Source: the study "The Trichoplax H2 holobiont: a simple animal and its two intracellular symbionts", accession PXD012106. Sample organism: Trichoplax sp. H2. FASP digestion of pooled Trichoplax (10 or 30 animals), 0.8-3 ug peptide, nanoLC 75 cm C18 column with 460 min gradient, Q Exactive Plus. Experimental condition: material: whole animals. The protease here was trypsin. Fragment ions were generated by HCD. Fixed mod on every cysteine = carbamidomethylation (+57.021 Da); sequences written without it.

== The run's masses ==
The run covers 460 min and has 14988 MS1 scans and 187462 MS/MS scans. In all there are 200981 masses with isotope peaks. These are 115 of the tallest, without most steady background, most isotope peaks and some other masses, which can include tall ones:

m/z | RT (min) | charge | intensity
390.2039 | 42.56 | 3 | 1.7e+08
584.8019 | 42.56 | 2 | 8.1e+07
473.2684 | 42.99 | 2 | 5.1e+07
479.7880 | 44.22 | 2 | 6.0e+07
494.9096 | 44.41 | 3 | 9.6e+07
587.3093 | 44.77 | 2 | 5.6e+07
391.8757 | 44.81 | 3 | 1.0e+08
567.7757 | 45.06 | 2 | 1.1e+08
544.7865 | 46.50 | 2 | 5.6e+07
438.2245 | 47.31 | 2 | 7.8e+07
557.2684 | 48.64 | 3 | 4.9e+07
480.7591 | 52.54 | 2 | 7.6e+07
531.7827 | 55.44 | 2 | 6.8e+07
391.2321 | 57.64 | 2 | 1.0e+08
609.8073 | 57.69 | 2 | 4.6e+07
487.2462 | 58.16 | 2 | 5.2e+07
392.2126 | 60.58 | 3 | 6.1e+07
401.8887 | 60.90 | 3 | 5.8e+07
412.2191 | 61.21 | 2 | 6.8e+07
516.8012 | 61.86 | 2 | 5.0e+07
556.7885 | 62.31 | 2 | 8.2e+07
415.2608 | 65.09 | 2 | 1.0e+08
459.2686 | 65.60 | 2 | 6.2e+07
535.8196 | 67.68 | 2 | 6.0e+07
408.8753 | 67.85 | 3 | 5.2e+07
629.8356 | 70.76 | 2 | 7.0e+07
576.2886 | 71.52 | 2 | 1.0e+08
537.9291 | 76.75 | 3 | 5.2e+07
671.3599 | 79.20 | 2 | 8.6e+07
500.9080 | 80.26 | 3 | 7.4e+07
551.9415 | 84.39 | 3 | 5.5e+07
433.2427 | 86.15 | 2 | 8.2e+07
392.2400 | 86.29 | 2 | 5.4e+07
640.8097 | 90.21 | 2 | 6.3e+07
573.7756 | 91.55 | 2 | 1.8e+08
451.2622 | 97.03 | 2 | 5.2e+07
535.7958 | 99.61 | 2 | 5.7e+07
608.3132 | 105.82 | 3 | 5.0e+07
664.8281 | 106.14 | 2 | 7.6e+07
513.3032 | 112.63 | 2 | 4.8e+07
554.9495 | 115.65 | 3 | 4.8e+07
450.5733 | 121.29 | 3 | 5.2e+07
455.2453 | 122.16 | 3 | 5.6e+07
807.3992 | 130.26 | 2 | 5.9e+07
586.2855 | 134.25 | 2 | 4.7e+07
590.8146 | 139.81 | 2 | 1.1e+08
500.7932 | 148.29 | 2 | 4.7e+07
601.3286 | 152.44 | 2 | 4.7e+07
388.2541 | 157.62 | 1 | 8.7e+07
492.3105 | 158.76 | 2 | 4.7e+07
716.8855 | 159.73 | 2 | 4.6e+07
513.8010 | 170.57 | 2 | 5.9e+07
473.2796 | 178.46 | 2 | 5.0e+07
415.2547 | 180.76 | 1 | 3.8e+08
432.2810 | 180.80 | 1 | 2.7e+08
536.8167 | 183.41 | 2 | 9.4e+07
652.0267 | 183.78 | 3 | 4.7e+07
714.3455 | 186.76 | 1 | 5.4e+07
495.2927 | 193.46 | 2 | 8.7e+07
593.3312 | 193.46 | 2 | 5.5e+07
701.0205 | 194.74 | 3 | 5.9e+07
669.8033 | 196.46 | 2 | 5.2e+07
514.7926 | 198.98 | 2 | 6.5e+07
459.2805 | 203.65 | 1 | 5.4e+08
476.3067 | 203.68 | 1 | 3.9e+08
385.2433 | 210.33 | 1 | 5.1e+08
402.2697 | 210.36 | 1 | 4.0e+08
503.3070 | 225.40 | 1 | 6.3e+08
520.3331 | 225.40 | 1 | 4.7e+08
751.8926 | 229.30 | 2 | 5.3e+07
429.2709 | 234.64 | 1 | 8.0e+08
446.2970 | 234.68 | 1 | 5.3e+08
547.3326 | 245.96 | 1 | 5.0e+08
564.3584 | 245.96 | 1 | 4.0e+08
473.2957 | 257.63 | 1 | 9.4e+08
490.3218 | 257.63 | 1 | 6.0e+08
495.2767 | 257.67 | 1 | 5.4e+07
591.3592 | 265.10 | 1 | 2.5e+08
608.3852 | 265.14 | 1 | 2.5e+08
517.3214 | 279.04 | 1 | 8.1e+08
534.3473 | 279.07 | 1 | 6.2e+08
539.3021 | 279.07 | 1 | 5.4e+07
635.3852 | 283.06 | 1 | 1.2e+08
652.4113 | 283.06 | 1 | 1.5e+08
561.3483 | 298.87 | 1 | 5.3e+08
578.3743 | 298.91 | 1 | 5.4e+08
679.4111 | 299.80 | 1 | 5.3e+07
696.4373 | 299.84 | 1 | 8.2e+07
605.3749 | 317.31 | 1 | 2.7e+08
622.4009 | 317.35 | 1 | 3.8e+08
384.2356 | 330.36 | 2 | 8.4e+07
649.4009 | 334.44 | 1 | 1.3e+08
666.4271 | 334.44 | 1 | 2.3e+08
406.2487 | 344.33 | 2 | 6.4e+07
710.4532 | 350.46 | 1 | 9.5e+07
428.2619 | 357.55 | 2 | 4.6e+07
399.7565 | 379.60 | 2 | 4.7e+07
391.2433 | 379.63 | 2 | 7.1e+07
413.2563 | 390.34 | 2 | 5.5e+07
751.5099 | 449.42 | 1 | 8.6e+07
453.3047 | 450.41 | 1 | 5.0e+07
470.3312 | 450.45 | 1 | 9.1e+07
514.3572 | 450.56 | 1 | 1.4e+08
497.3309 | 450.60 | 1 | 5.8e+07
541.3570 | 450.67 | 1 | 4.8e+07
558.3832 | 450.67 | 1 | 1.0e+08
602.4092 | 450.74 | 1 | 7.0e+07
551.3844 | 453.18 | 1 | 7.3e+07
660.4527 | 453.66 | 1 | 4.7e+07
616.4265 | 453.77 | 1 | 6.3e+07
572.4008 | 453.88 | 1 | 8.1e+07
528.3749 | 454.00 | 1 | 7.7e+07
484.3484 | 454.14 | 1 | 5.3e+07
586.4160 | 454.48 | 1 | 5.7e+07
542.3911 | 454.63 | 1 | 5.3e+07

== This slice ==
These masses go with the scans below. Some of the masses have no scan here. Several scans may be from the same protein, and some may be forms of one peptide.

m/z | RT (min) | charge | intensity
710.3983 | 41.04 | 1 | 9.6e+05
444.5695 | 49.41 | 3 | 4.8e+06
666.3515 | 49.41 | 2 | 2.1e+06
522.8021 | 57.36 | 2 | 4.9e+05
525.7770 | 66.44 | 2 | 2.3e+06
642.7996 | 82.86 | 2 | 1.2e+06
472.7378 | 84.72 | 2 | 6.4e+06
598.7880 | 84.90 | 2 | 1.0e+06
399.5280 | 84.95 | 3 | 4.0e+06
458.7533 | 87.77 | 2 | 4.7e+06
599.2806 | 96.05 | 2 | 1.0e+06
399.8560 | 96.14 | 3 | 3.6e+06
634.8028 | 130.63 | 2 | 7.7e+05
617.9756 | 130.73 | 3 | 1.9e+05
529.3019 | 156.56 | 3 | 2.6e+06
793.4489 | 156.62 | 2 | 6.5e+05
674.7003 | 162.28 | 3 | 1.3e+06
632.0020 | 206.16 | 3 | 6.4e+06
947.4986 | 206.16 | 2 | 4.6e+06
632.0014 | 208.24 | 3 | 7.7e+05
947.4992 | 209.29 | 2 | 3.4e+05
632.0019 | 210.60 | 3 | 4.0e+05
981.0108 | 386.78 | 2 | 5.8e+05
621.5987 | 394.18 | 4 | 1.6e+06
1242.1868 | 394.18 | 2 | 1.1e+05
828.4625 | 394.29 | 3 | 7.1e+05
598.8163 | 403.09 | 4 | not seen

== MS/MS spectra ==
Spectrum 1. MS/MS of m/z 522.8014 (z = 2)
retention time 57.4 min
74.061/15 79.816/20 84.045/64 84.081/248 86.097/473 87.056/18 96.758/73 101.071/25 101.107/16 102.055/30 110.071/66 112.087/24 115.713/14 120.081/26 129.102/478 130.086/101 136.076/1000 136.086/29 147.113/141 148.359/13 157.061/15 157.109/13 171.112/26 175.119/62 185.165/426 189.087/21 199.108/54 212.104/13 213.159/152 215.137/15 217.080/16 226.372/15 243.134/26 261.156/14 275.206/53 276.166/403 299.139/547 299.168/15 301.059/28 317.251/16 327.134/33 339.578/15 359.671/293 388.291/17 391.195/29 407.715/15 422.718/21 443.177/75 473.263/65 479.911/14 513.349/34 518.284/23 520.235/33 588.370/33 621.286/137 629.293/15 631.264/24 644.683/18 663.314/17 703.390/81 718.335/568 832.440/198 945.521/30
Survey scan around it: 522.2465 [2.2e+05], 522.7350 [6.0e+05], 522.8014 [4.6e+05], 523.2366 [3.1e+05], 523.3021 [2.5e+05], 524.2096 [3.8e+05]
Explained peaks: 84.045 -> Imm-E-H2O, 84.081 -> Imm-K-NH3, 86.097 -> Imm-L/I, 101.107 -> Imm-K, 102.055 -> Imm-E, 129.102 -> y1-H2O, 130.086 -> y1-NH3, 147.113 -> y1, 185.165 -> a2, 213.159 -> b2, 275.206 -> y2, 388.291 -> y3, 407.715 -> y7-H2O^2, 473.263 -> y8^2, 588.370 -> y5, 703.390 -> y6, 832.440 -> y7, 945.521 -> y8
Candidate: VLEDAELKK, 0.99
Probable second peptide in the scan: YYPTEDTR (2+, m/z 522.74): 175.119 -> y1, 276.166 -> y2, 327.134 -> b2, 391.195 -> y3, 520.235 -> y4, 621.286 -> y5, 718.335 -> y6

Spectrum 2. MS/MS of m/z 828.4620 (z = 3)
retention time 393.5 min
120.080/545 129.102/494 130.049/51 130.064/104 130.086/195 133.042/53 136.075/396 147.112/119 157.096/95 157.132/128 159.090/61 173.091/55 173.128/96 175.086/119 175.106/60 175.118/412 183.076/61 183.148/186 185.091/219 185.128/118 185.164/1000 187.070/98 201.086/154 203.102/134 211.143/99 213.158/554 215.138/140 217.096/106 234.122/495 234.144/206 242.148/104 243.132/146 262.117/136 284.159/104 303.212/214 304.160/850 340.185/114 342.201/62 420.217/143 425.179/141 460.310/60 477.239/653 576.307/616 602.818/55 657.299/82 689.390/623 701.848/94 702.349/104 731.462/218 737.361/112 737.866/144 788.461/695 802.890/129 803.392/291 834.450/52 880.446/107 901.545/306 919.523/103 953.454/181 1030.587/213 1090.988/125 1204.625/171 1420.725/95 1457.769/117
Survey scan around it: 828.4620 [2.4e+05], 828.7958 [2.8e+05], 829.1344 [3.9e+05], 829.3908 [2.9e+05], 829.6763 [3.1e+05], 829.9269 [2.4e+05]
Explained peaks: 175.118 -> y1, 185.164 -> a2, 213.158 -> b2, 342.201 -> b3, 420.217 -> y4, 477.239 -> y5, 576.307 -> y6, 657.299 -> b6, 689.390 -> y7, 788.461 -> y8, 901.545 -> y9, 1030.587 -> y10
Candidate: VLEDAELKKGEIQEIVLVGGSTR, 0.99

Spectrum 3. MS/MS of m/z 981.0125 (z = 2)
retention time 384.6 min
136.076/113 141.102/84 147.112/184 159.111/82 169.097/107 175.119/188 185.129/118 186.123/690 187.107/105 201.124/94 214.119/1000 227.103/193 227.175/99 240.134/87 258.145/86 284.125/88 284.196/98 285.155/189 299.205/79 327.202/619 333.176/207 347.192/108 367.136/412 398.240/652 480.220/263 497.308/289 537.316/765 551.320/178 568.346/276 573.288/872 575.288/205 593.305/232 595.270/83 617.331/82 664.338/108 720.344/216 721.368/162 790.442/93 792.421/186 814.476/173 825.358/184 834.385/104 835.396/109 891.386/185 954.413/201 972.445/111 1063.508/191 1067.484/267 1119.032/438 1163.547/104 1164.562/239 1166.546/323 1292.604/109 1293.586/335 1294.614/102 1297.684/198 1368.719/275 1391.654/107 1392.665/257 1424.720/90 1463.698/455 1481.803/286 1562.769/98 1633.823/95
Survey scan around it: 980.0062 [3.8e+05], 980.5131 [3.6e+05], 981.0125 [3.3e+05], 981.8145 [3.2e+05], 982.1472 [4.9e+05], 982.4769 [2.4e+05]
Explained peaks: 175.119 -> y1, 367.136 -> b3, 480.220 -> b4, 537.316 -> y5, 575.288 -> b5-H2O, 593.305 -> b5, 664.338 -> b6, 790.442 -> y8-H2O, 1294.614 -> b12-NH3, 1297.684 -> y12, 1368.719 -> y13, 1424.720 -> b13, 1481.803 -> y14
Candidate: DNHLLANFDLTGIPPAPR, 0.90

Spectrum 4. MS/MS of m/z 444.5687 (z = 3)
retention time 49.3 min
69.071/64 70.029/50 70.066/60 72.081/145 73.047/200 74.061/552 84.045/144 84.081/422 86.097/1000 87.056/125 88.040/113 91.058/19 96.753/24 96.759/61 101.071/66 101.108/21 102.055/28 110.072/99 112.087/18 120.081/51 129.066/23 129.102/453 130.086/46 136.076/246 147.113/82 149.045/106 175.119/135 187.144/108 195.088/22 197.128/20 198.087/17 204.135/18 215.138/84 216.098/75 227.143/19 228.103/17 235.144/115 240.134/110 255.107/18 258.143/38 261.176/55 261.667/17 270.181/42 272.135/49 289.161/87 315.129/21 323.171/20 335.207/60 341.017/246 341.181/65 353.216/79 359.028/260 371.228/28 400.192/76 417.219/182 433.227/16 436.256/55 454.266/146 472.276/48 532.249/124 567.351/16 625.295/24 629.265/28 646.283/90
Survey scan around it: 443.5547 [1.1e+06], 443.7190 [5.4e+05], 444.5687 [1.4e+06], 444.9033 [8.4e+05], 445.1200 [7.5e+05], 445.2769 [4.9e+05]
Explained peaks: 74.061 -> Imm-T, 84.045 -> Imm-E-H2O, 84.081 -> Imm-K-NH3, 86.097 -> Imm-L/I, 87.056 -> Imm-N, 88.040 -> Imm-D, 101.071 -> Imm-Q, 101.108 -> Imm-K, 102.055 -> a1, 112.087 -> Imm-R-NH3, 175.119 -> y1, 240.134 -> b2-H2O, 258.143 -> b2, 272.135 -> y2-NH3, 289.161 -> y2, 353.216 -> b3-H2O, 371.228 -> b3, 400.192 -> y3-NH3, 417.219 -> y3, 454.266 -> b4-H2O, 472.276 -> b4, 532.249 -> y4, 567.351 -> b5-H2O, 629.265 -> y5-NH3, 646.283 -> y5
Candidate: EKITITNDQNR, 0.99

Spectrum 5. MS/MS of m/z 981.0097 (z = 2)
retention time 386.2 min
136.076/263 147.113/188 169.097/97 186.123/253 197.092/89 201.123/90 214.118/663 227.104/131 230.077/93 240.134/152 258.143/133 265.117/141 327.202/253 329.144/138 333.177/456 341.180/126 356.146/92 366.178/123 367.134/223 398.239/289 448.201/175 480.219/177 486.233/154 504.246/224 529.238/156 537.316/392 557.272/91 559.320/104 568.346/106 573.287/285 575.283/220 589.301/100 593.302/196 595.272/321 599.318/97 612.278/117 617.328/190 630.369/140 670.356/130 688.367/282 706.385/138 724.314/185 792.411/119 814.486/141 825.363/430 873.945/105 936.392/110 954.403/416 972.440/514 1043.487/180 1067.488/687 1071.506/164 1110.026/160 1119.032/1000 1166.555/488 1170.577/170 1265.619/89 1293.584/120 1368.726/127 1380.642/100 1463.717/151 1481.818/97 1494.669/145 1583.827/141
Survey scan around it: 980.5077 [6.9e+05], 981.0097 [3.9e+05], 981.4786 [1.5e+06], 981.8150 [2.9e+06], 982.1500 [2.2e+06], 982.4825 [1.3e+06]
Same precursor as scan 3, but 2 min later. The peaks in common include scan 3's b3, b4, b5, y5, y13 and y14.
Explained peaks: 230.077 -> b2, 367.134 -> b3, 480.219 -> b4, 537.316 -> y5, 593.302 -> b5, 1368.726 -> y13, 1481.818 -> y14
Candidate: DNHLLANFDLTGIPPAPR, 0.90
Probable second peptide in the scan: GTVTYIAPPGNYTINDVVLETEFDGEK (3+, m/z 981.48): 147.113 -> y1, 258.143 -> b3, 333.177 -> y3, 448.201 -> y4, 595.272 -> y5, 724.314 -> y6, 825.363 -> y7, 954.403 -> y8, 1067.488 -> y9, 1166.555 -> y10, 1265.619 -> y11, 1380.642 -> y12

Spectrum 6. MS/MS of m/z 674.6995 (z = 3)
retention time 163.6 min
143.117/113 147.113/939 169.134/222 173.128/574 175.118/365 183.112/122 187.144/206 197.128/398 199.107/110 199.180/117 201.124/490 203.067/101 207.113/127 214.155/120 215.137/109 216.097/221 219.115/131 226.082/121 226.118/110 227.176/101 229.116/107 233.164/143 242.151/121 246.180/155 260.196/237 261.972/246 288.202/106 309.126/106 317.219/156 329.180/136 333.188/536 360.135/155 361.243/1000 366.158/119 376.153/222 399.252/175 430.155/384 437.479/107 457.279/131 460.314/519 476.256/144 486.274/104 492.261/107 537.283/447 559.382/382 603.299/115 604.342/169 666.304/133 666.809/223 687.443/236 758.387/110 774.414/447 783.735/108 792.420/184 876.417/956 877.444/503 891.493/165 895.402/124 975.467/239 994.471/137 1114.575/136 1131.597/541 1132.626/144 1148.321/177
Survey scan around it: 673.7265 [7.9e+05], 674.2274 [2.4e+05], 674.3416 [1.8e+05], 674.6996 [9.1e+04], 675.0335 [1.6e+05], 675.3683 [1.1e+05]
Explained peaks: 147.113 -> y1, 199.107 -> b2-NH3, 260.196 -> y2, 329.180 -> int SQI, 361.243 -> y3, 399.252 -> y7-H2O^2, 457.279 -> b4, 460.314 -> y4, 559.382 -> y5, 604.342 -> b5, 687.443 -> y6, 774.414 -> b7-H2O, 792.420 -> b7, 891.493 -> b8, 1114.575 -> y10-NH3, 1131.597 -> y10
Candidate: KSQIFSTVSDNQQVVTIK, 0.99

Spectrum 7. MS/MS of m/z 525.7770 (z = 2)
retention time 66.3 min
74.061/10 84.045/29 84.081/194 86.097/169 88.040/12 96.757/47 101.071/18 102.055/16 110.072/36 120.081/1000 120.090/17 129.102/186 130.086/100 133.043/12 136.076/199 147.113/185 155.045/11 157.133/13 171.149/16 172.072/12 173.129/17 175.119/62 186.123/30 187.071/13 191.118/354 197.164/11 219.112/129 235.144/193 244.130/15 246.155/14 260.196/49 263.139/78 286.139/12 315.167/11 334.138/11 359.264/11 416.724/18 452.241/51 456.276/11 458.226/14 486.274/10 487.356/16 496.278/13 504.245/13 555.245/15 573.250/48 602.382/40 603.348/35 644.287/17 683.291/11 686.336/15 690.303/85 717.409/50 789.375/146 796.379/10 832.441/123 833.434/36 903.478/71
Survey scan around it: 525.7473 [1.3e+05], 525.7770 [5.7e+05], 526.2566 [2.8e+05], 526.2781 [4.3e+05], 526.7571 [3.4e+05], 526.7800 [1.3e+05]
Explained peaks: 84.081 -> Imm-K-NH3, 86.097 -> Imm-L/I, 88.040 -> Imm-D, 120.081 -> Imm-F, 129.102 -> y1-H2O, 130.086 -> y1-NH3, 147.113 -> y1, 187.071 -> int AD, 191.118 -> a2, 219.112 -> b2, 244.130 -> int DK, 260.196 -> y2, 334.138 -> b3, 359.264 -> y3, 416.724 -> y7^2, 452.241 -> y8^2, 458.226 -> int DDKV, 487.356 -> y4, 602.382 -> y5, 717.409 -> y6, 832.441 -> y7, 903.478 -> y8
Candidate: FADDDKVLK, 0.99

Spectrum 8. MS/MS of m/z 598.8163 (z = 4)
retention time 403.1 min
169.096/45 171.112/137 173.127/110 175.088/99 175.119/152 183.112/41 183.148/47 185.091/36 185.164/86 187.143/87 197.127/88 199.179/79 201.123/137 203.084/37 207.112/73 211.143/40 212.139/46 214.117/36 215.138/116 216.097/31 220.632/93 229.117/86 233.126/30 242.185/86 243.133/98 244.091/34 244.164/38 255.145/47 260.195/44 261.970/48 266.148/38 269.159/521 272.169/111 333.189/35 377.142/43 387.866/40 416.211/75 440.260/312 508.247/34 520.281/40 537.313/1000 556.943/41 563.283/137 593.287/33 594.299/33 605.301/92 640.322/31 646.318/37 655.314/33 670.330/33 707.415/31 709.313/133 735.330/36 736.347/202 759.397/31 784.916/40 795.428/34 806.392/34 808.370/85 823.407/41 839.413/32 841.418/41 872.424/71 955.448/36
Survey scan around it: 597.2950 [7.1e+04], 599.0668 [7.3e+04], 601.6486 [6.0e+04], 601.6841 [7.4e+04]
Explained peaks: 169.096 -> int PA, 171.112 -> int GI, 175.088 -> a2, 175.119 -> y1, 183.148 -> int IP-CO, 187.143 -> int LT-CO, 197.127 -> int LT-H2O, 201.123 -> int DL-CO, 203.084 -> b2, 211.143 -> int IP, 215.138 -> int LT, 220.632 -> y4^2, 229.117 -> int DL, 255.145 -> y2-NH3, 266.148 -> int PPA, 269.159 -> y5^2, 272.169 -> y2, 377.142 -> int NFD, 440.260 -> y4, 520.281 -> y5-NH3, 537.313 -> y5, 605.301 -> b11^2, 670.330 -> b12-NH3^2, 707.415 -> y7, 736.347 -> b13^2
Candidate: AMTKDNHLLANFDLTGIPPAPR, 0.90

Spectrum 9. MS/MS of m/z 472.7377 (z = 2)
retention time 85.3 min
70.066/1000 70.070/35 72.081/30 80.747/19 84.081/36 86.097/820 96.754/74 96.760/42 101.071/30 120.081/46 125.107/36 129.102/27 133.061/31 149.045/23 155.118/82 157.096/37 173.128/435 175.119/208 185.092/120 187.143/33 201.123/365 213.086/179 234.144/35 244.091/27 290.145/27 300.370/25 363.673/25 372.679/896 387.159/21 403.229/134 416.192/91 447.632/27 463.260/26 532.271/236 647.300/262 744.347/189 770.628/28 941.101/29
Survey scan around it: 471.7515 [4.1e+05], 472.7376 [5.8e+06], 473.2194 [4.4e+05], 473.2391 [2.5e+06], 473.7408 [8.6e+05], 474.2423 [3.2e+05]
Explained peaks: 70.066 -> Imm-P, 86.097 -> Imm-L/I, 157.096 -> int SP-CO, 173.128 -> a2, 175.119 -> y1, 185.092 -> int SP, 201.123 -> b2, 213.086 -> int PD, 290.145 -> y2, 363.673 -> y6-H2O^2, 372.679 -> y6^2, 403.229 -> y3, 416.192 -> y7^2, 532.271 -> y4, 647.300 -> y5, 744.347 -> y6
Candidate: LSPDEIDR, 0.99

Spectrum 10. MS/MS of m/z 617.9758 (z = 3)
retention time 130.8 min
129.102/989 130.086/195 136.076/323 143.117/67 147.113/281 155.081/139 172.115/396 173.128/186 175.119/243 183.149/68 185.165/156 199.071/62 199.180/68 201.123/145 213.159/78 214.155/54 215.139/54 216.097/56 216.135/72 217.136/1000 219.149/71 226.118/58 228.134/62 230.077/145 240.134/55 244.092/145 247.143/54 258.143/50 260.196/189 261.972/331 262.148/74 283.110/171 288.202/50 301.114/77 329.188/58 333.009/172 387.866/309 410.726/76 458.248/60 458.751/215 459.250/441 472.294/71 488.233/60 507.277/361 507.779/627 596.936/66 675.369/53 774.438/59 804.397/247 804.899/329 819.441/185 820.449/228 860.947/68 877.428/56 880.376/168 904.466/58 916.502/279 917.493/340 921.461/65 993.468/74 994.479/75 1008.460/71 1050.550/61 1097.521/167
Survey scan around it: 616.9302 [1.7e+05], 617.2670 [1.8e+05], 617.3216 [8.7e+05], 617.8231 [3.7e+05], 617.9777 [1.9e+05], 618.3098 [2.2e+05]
Explained peaks: 129.102 -> y1-H2O, 130.086 -> y1-NH3, 147.113 -> y1, 217.136 -> a2, 260.196 -> y2, 804.397 -> y14^2, 804.899 -> y14^2 iso1, 860.947 -> y15^2, 1050.550 -> y9
Candidate: MINDAEKFADDDKVLK, 0.90

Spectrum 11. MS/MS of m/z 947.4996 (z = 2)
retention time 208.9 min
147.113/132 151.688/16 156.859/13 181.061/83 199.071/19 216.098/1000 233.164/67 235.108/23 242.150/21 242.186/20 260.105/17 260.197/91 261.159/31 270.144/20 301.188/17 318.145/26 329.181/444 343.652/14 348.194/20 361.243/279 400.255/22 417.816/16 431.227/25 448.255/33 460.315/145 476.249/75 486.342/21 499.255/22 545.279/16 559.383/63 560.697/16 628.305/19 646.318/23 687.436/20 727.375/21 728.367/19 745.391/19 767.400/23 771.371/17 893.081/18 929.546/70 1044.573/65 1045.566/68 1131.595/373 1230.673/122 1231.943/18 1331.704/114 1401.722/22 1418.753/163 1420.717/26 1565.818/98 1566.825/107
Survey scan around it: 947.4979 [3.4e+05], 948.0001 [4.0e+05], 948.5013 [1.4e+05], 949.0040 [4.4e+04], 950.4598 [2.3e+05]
Relative to scan 6, the neutral mass is about 128.09 Da lighter. Recurring here: scan 6's y1, y2, y3, y4, y5, y6 and y10. Shifted by that mass: scan 6's b4 to 329.181 (b3 here), b5 to 476.249 (b4 here).
Explained peaks: 147.113 -> y1, 199.071 -> b2-NH3, 216.098 -> b2, 233.164 -> int IF-CO, 235.108 -> int FS, 242.150 -> int QI, 242.186 -> y2-H2O, 260.197 -> y2, 261.159 -> int IF, 301.188 -> a3, 329.181 -> b3, 348.194 -> int IFS, 361.243 -> y3, 448.255 -> a4, 460.315 -> y4, 476.249 -> b4, 545.279 -> b5-H2O, 559.383 -> y5, 646.318 -> b6-H2O, 687.436 -> y6, 745.391 -> b7-H2O, 929.546 -> y8, 1044.573 -> y9, 1131.595 -> y10, 1230.673 -> y11, 1331.704 -> y12, 1401.722 -> y13-NH3, 1418.753 -> y13, 1565.818 -> y14, 1566.825 -> y14 iso1
Candidate: SQIFSTVSDNQQVVTIK, 0.99

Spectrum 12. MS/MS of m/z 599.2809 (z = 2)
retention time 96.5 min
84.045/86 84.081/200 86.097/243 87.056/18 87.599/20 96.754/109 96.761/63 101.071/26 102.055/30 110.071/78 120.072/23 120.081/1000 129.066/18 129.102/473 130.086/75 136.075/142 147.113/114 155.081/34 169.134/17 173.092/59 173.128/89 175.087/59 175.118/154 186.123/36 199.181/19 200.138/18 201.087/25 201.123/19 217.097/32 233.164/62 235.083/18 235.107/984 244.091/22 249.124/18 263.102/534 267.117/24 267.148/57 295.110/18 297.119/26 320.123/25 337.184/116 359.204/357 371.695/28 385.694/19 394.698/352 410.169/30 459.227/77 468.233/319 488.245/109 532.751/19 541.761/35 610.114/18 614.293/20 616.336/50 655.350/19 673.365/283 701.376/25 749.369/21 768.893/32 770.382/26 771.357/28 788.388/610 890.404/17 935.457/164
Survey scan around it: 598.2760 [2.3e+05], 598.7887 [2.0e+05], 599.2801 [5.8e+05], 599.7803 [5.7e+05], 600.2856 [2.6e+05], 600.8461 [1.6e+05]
Explained peaks: 84.045 -> Imm-E-H2O, 84.081 -> Imm-K-NH3, 102.055 -> Imm-E, 120.081 -> Imm-F, 175.118 -> y1, 186.123 -> int GK, 235.107 -> a2, 263.102 -> b2, 320.123 -> int FN[Deamidated]G, 337.184 -> y6^2, 359.204 -> y3, 385.694 -> y7-H2O^2, 394.698 -> y7^2, 410.169 -> b3, 459.227 -> y8-H2O^2, 468.233 -> y8^2, 488.245 -> y4, 541.761 -> y9^2, 616.336 -> y5, 655.350 -> y6-H2O, 673.365 -> y6, 770.382 -> y7-H2O, 771.357 -> y7-NH3, 788.388 -> y7, 935.457 -> y8
Candidate: DFFN[Deamidated]GKEPSR, 0.99

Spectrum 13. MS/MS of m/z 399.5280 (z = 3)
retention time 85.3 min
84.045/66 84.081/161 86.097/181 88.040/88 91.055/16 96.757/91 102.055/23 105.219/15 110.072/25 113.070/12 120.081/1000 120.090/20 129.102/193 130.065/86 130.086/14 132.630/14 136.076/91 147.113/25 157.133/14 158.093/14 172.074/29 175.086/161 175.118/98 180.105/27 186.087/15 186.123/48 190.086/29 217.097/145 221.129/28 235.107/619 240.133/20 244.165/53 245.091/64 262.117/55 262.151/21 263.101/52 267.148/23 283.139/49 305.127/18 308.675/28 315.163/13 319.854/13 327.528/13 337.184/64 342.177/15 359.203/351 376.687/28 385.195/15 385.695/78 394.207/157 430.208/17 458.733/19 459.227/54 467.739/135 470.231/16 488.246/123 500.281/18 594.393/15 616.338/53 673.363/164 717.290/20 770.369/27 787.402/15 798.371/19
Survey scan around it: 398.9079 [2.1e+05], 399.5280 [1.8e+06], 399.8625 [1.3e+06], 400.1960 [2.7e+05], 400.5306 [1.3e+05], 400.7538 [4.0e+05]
Against scan 12, this peptide measures about 0.99 Da lighter. Recurring here: scan 12's b2, y1, y3, y4, y5, y6 and y6^2. Moved by the same mass, divided by the ion's charge: scan 12's y7 to 787.402, y7^2 to 394.207, y8^2 to 467.739.
Explained peaks: 84.045 -> Imm-E-H2O, 84.081 -> Imm-K-NH3, 88.040 -> a1, 102.055 -> Imm-E, 120.081 -> Imm-F, 158.093 -> y1-NH3, 175.118 -> y1, 180.105 -> y3^2, 186.123 -> int GK, 235.107 -> a2, 245.091 -> b2-H2O, 262.117 -> int FN, 262.151 -> y2, 263.101 -> b2, 308.675 -> y5^2, 315.163 -> int GKE, 337.184 -> y6^2, 342.177 -> y3-NH3, 359.203 -> y3, 385.195 -> y7-H2O^2, 385.695 -> y7-NH3^2, 394.207 -> y7^2, 458.733 -> y8-H2O^2, 459.227 -> y8-NH3^2, 467.739 -> y8^2, 470.231 -> y4-H2O, 488.246 -> y4, 616.338 -> y5, 673.363 -> y6, 770.369 -> y7-NH3, 787.402 -> y7
Candidate: DFFNGKEPSR, 0.99

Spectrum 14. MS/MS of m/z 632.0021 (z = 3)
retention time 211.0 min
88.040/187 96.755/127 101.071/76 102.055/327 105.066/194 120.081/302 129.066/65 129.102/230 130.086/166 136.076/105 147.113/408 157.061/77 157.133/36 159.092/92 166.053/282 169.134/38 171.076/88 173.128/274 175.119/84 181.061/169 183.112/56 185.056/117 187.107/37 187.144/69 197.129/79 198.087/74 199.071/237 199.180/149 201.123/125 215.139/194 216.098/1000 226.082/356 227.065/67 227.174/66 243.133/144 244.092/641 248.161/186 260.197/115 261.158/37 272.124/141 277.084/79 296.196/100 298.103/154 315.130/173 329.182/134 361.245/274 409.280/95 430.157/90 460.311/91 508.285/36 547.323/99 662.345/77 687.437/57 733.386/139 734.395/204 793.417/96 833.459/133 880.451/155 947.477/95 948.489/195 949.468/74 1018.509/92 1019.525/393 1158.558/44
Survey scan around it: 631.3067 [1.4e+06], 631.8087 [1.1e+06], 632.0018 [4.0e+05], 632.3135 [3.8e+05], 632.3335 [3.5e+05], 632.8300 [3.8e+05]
Same neutral mass as scan 11, at another charge, but 2 min later. Recurring here: scan 11's b2, b3, y1, y2, y3, y4 and y6.
Explained peaks: 88.040 -> Imm-D, 101.071 -> Imm-Q, 120.081 -> Imm-F, 129.102 -> y1-H2O, 130.086 -> y1-NH3, 147.113 -> y1, 198.087 -> b2-H2O, 199.071 -> b2-NH3, 216.098 -> b2, 260.197 -> y2, 329.182 -> b3, 361.245 -> y3, 460.311 -> y4, 687.437 -> y6
Candidate: SQIFSTVSDNQQVVTIK, 0.90

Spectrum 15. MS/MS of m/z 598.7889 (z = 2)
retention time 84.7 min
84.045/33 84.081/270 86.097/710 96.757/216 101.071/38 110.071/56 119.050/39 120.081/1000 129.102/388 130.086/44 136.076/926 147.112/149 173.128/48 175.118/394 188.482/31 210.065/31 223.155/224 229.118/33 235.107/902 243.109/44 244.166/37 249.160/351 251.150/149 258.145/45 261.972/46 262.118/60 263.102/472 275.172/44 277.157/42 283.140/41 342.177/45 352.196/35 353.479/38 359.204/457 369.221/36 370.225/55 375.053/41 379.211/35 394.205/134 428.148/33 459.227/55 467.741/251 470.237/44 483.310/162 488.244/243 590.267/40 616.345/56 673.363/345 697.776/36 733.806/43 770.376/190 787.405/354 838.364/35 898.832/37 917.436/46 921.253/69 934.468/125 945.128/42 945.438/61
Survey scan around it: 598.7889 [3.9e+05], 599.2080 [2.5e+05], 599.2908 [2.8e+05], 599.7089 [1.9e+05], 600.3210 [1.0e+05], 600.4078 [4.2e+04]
The same neutral mass as scan 13, in a different charge state. Recurring here: that scan's y1, y3, y4, y5, y6, y7, y7^2 and y8^2.
Explained peaks: 84.045 -> Imm-E-H2O, 84.081 -> Imm-K-NH3, 120.081 -> Imm-F, 175.118 -> y1, 235.107 -> a2, 258.145 -> int KE, 262.118 -> int FN, 263.102 -> b2, 342.177 -> y3-NH3, 359.204 -> y3, 394.205 -> y7^2, 459.227 -> y8-NH3^2, 467.741 -> y8^2, 470.237 -> y4-H2O, 488.244 -> y4, 590.267 -> p-NH3^2, 616.345 -> y5, 673.363 -> y6, 770.376 -> y7-NH3, 787.405 -> y7, 838.364 -> b7, 917.436 -> y8-NH3, 934.468 -> y8
Candidate: DFFNGKEPSR, 0.99

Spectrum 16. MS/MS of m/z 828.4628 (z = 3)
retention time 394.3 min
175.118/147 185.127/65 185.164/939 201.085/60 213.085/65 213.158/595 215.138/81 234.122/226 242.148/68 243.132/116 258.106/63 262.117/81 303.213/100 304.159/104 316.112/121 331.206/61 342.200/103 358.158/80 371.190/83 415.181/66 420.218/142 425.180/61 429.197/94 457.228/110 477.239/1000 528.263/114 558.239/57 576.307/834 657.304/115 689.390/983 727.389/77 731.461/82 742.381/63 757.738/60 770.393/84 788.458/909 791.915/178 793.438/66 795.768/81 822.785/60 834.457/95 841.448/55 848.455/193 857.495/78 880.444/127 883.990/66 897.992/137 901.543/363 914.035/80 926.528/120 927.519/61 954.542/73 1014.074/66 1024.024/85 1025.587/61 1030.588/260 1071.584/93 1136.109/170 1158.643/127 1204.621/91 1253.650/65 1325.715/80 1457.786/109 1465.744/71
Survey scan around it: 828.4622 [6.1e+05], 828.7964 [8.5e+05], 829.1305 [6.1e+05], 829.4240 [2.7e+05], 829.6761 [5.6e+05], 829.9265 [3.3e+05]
The same precursor as scan 2. The peaks in common include scan 2's y1, y4, y5, y6, y7, y8, y9 and y10.
Explained peaks: 175.118 -> y1, 185.164 -> a2, 201.085 -> int AE, 213.158 -> b2, 215.138 -> int LE-CO, 242.148 -> int IQ, 243.132 -> int LE, 258.106 -> int QE, 316.112 -> int EDA, 342.200 -> b3, 358.158 -> int LED, 371.190 -> int EIQ, 420.218 -> y4, 429.197 -> int LEDA, 457.228 -> b4, 477.239 -> y5, 528.263 -> b5, 576.307 -> y6, 657.304 -> b6, 689.390 -> y7, 727.389 -> b13^2, 757.738 -> y21^3, 770.393 -> b7, 788.458 -> y8, 791.915 -> b14^2, 793.438 -> y15^2, 822.785 -> p-NH3^3, 848.455 -> b15^2, 857.495 -> y16^2, 897.992 -> b16^2, 901.543 -> y9, 914.035 -> y17^2, 954.542 -> b17^2, 1014.074 -> y19^2, 1030.588 -> y10, 1071.584 -> y20^2, 1136.109 -> y21^2, 1158.643 -> y11, 1325.715 -> b12, 1457.786 -> y14
Candidate: VLEDAELKKGEIQEIVLVGGSTR, 0.99

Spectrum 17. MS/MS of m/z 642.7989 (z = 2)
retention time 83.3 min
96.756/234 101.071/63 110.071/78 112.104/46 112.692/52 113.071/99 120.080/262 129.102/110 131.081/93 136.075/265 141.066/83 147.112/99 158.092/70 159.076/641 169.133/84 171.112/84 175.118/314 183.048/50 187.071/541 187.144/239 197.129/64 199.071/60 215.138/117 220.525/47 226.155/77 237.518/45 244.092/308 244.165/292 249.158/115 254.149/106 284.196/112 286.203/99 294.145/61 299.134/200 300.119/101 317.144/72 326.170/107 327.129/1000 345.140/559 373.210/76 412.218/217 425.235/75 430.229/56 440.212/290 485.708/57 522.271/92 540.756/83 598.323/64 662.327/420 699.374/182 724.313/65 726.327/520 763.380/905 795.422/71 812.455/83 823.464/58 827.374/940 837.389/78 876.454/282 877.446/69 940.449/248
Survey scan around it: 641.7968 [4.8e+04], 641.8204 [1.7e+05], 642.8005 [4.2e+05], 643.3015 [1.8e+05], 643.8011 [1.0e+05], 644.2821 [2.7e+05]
Explained peaks: 158.092 -> y1-NH3, 159.076 -> a2, 175.118 -> y1, 187.071 -> b2, 187.144 -> int TI-CO, 197.129 -> int TI-H2O, 215.138 -> int TI, 244.092 -> b3, 317.144 -> a4, 327.129 -> b4-H2O, 345.140 -> b4, 373.210 -> int GTIT, 440.212 -> b5-H2O, 522.271 -> y4, 662.327 -> y6-CH4SO, 726.327 -> y6, 763.380 -> y7-CH4SO, 827.374 -> y7, 876.454 -> y8-CH4SO, 940.449 -> y8
Candidate: DAGTITGM[Oxidation]TVM[Oxidation]R, 0.99

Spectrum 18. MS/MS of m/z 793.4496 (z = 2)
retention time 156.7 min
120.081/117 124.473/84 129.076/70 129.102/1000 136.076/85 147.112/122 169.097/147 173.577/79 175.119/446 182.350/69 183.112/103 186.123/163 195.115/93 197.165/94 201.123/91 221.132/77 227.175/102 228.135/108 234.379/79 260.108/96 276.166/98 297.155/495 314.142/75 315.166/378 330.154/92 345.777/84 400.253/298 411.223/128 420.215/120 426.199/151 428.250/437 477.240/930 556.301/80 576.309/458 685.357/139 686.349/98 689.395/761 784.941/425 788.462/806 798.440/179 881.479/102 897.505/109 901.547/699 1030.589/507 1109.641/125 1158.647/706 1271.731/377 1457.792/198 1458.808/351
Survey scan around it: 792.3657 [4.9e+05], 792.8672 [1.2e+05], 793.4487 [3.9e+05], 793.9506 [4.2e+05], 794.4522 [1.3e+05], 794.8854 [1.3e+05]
Compared with scan 2, the neutral mass is about 897.48 Da lighter. The peaks in common include that scan's y1, y4, y5, y6, y7, y8, y9 and y10.
Explained peaks: 169.097 -> b2-NH3, 175.119 -> y1, 186.123 -> b2, 276.166 -> y2, 297.155 -> b3-H2O, 315.166 -> b3, 400.253 -> a4, 411.223 -> b4-NH3, 420.215 -> y4, 428.250 -> b4, 477.240 -> y5, 576.309 -> y6, 685.357 -> b6, 689.395 -> y7, 784.941 -> p-NH3^2, 788.462 -> y8, 798.440 -> b7, 897.505 -> b8, 901.547 -> y9, 1030.589 -> y10, 1158.647 -> y11, 1271.731 -> y12, 1457.792 -> y14
Candidate: KGEIQEIVLVGGSTR, 0.99

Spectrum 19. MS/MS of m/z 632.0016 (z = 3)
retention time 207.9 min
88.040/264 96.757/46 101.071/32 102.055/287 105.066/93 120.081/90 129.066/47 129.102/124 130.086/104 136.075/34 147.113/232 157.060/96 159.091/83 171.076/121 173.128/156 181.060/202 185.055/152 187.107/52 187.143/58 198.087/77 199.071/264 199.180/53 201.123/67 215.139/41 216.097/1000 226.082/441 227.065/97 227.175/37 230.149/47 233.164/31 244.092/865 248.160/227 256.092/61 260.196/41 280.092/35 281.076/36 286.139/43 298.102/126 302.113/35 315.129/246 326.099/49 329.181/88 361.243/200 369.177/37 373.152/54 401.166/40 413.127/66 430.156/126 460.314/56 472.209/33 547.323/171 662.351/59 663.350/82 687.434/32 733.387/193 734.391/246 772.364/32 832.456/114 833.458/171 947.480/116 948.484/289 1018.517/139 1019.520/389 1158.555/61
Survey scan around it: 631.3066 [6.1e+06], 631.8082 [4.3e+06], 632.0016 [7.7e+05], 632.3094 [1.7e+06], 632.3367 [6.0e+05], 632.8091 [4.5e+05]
The same precursor as scan 14, but 3 min earlier. Recurring here: that scan's b2, b3, y1, y2, y3, y4 and y6.
Explained peaks: 88.040 -> Imm-D, 101.071 -> Imm-Q, 120.081 -> Imm-F, 129.102 -> y1-H2O, 130.086 -> y1-NH3, 147.113 -> y1, 198.087 -> b2-H2O, 199.071 -> b2-NH3, 216.097 -> b2, 260.196 -> y2, 329.181 -> b3, 361.243 -> y3, 460.314 -> y4, 687.434 -> y6
Candidate: SQIFSTVSDNQQVVTIK, 0.90

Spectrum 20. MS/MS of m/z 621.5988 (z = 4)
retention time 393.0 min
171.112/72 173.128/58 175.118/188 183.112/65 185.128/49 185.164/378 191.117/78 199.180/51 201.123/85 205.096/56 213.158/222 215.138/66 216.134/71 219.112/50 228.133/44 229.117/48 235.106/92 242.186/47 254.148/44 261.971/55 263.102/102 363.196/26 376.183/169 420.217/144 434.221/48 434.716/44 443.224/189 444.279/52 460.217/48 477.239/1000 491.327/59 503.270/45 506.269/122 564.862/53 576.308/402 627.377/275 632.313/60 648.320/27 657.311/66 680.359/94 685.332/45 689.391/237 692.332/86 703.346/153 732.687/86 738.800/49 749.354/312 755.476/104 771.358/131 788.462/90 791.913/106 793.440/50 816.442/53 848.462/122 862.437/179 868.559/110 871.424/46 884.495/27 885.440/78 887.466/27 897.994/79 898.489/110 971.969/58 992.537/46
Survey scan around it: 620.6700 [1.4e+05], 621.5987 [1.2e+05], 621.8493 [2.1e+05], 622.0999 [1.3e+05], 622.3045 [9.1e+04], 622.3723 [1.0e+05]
Same neutral mass as scan 16, at another charge. Recurring here: that scan's b16^2, y1, y4, y5, y6, y7, y8 and y15^2.
Explained peaks: 175.118 -> y1, 185.164 -> a2, 213.158 -> b2, 242.186 -> int LK, 363.196 -> y3, 420.217 -> y4, 460.217 -> y5-NH3, 477.239 -> y5, 576.308 -> y6, 657.311 -> b6, 689.391 -> y7, 788.462 -> y8, 791.913 -> b14^2, 793.440 -> y15^2, 848.462 -> b15^2, 897.994 -> b16^2, 898.489 -> b8
Candidate: VLEDAELKKGEIQEIVLVGGSTR, 0.99

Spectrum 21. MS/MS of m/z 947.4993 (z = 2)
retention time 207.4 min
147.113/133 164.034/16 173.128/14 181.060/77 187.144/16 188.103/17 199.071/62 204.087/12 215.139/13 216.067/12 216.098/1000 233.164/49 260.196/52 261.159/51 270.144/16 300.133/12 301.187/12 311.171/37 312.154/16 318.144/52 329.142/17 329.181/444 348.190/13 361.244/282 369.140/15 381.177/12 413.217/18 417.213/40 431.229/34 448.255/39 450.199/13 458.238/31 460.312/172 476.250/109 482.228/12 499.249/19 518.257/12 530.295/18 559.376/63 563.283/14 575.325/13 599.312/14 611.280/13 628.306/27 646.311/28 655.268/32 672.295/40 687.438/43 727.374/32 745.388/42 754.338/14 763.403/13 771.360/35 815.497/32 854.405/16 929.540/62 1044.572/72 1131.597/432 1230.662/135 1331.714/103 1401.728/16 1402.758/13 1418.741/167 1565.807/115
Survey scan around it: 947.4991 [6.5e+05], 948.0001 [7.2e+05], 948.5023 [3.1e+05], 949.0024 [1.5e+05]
The same neutral mass as scan 14, at another charge, but 4 min earlier. Shared peaks include that scan's b2, b3, y1, y2, y3, y4 and y6.
Explained peaks: 147.113 -> y1, 187.144 -> int TI-CO, 188.103 -> a2, 199.071 -> b2-NH3, 215.139 -> int TI, 216.098 -> b2, 233.164 -> int IF-CO, 260.196 -> y2, 261.159 -> int IF, 301.187 -> a3, 311.171 -> b3-H2O, 312.154 -> b3-NH3, 329.181 -> b3, 348.190 -> int IFS, 361.244 -> y3, 448.255 -> a4, 458.238 -> b4-H2O, 460.312 -> y4, 476.250 -> b4, 559.376 -> y5, 563.283 -> b5, 687.438 -> y6, 745.388 -> b7-H2O, 763.403 -> b7, 815.497 -> y7, 929.540 -> y8, 1044.572 -> y9, 1131.597 -> y10, 1230.662 -> y11, 1331.714 -> y12, 1401.728 -> y13-NH3, 1418.741 -> y13, 1565.807 -> y14
Candidate: SQIFSTVSDNQQVVTIK, 0.99

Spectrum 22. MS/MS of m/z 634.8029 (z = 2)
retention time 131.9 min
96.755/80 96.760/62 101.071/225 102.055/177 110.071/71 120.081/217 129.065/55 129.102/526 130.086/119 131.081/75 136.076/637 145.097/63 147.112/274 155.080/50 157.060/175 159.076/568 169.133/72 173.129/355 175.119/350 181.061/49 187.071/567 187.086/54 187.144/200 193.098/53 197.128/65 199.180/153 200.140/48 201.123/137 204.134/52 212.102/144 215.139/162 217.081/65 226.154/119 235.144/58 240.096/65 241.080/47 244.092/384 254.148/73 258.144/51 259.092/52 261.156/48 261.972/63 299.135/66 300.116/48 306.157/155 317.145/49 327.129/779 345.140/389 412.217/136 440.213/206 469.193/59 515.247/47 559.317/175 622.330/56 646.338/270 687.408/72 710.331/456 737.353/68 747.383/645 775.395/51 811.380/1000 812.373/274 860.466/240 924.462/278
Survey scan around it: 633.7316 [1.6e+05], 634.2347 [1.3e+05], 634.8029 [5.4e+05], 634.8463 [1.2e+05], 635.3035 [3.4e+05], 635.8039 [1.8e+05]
Compared with scan 17, the neutral mass is about 15.99 Da lighter. Shared peaks include scan 17's b2, b3, b4 and y1. Moved by the same mass: that scan's y6 to 710.331, y7 to 811.380, y8 to 924.462.
Explained peaks: 101.071 -> int AG-CO, 129.065 -> int AG, 159.076 -> a2, 173.129 -> int TV-CO, 175.119 -> y1, 187.071 -> b2, 187.144 -> int TI-CO, 197.128 -> int TI-H2O, 201.123 -> int TV, 215.139 -> int TI, 244.092 -> b3, 306.157 -> y2, 317.145 -> a4, 327.129 -> b4-H2O, 345.140 -> b4, 440.213 -> b5-H2O, 710.331 -> y6, 747.383 -> y7-CH4SO, 811.380 -> y7, 860.466 -> y8-CH4SO, 924.462 -> y8
Candidate: DAGTITGM[Oxidation]TVMR, 0.90 / DAGTITGMTVM[Oxidation]R, 0.10

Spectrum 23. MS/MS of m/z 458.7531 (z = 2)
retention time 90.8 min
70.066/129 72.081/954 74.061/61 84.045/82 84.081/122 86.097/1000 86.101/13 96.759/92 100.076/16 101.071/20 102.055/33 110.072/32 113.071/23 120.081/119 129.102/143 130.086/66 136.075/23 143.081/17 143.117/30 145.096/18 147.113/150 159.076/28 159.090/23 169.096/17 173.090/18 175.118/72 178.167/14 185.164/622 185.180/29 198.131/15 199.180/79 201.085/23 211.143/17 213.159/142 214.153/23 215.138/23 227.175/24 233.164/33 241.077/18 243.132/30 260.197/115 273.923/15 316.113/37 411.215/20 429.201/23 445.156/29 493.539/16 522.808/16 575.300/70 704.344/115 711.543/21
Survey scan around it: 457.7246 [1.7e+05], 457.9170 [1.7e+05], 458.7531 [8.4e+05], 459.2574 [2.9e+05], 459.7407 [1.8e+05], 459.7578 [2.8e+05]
Relative to scan 1, the neutral mass is about 128.10 Da lighter. Recurring here: scan 1's b2 and y1. Shifted by that mass: scan 1's y3 to 260.197 (y2 here), y6 to 575.300 (y5 here), y7 to 704.344 (y6 here).
Explained peaks: 72.081 -> Imm-V, 84.045 -> Imm-E-H2O, 84.081 -> Imm-K-NH3, 86.097 -> Imm-L/I, 102.055 -> Imm-E, 129.102 -> y1-H2O, 130.086 -> y1-NH3, 147.113 -> y1, 173.090 -> int AE-CO, 185.164 -> a2, 201.085 -> int AE, 213.159 -> b2, 215.138 -> int LE-CO, 243.132 -> int LE, 260.197 -> y2, 316.113 -> int EDA, 445.156 -> int EDAE, 575.300 -> y5, 704.344 -> y6
Candidate: VLEDAELK, 0.95

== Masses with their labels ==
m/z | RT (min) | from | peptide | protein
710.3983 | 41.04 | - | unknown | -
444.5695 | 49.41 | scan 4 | EKITITNDQNR | Endoplasmic reticulum chaperone BIP (B3RNC0)
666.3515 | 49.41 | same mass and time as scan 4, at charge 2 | EKITITNDQNR | Endoplasmic reticulum chaperone BIP (B3RNC0)
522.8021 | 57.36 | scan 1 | VLEDAELKK | Endoplasmic reticulum chaperone BIP (B3RNC0)
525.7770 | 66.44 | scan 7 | FADDDKVLK | Endoplasmic reticulum chaperone BIP (B3RNC0)
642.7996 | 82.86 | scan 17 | DAGTITGM[Oxidation]TVM[Oxidation]R | Endoplasmic reticulum chaperone BIP (B3RNC0)
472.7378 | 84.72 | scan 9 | LSPDEIDR | Endoplasmic reticulum chaperone BIP (B3RNC0)
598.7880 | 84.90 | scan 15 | DFFNGKEPSR | Endoplasmic reticulum chaperone BIP (B3RNC0)
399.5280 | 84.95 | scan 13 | DFFNGKEPSR | Endoplasmic reticulum chaperone BIP (B3RNC0)
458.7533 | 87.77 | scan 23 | VLEDAELK | Endoplasmic reticulum chaperone BIP (B3RNC0)
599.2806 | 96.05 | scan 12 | DFFN[Deamidated]GKEPSR | Endoplasmic reticulum chaperone BIP (B3RNC0)
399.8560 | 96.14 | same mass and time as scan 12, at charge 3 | DFFN[Deamidated]GKEPSR | Endoplasmic reticulum chaperone BIP (B3RNC0)
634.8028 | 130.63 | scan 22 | DAGTITGM[Oxidation]TVMR (site uncertain) | Endoplasmic reticulum chaperone BIP (B3RNC0)
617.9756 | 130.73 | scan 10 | MINDAEKFADDDKVLK | Endoplasmic reticulum chaperone BIP (B3RNC0)
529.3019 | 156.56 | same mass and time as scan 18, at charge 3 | KGEIQEIVLVGGSTR | Endoplasmic reticulum chaperone BIP (B3RNC0)
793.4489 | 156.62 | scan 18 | KGEIQEIVLVGGSTR | Endoplasmic reticulum chaperone BIP (B3RNC0)
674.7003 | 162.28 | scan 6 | KSQIFSTVSDNQQVVTIK | Endoplasmic reticulum chaperone BIP (B3RNC0)
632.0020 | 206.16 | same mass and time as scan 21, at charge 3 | SQIFSTVSDNQQVVTIK | Endoplasmic reticulum chaperone BIP (B3RNC0)
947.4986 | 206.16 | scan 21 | SQIFSTVSDNQQVVTIK | Endoplasmic reticulum chaperone BIP (B3RNC0)
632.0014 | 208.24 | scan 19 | SQIFSTVSDNQQVVTIK | Endoplasmic reticulum chaperone BIP (B3RNC0)
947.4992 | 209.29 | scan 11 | SQIFSTVSDNQQVVTIK | Endoplasmic reticulum chaperone BIP (B3RNC0)
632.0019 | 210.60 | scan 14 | SQIFSTVSDNQQVVTIK | Endoplasmic reticulum chaperone BIP (B3RNC0)
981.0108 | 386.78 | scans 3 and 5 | DNHLLANFDLTGIPPAPR | Endoplasmic reticulum chaperone BIP (B3RNC0)
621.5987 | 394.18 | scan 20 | VLEDAELKKGEIQEIVLVGGSTR | Endoplasmic reticulum chaperone BIP (B3RNC0)
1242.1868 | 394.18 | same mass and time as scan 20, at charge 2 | VLEDAELKKGEIQEIVLVGGSTR | Endoplasmic reticulum chaperone BIP (B3RNC0)
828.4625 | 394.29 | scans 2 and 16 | VLEDAELKKGEIQEIVLVGGSTR | Endoplasmic reticulum chaperone BIP (B3RNC0)
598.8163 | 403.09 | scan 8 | AMTKDNHLLANFDLTGIPPAPR | Endoplasmic reticulum chaperone BIP (B3RNC0)

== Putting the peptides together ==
- Scans 1, 2, 3, 4, 5, 6, 7, 8, 9, 10, 11, 12, 13, 14, 15, 16, 17, 18, 19, 20, 21, 22 and 23: 14 peptides of Endoplasmic reticulum chaperone BIP (TRIADDRAFT_63625, B3RNC0, Trichoplax adhaerens). These scans cover residues 187-198, 346-368, 378-387, 448-465, 472-493 and 523-557 of its 666 residues.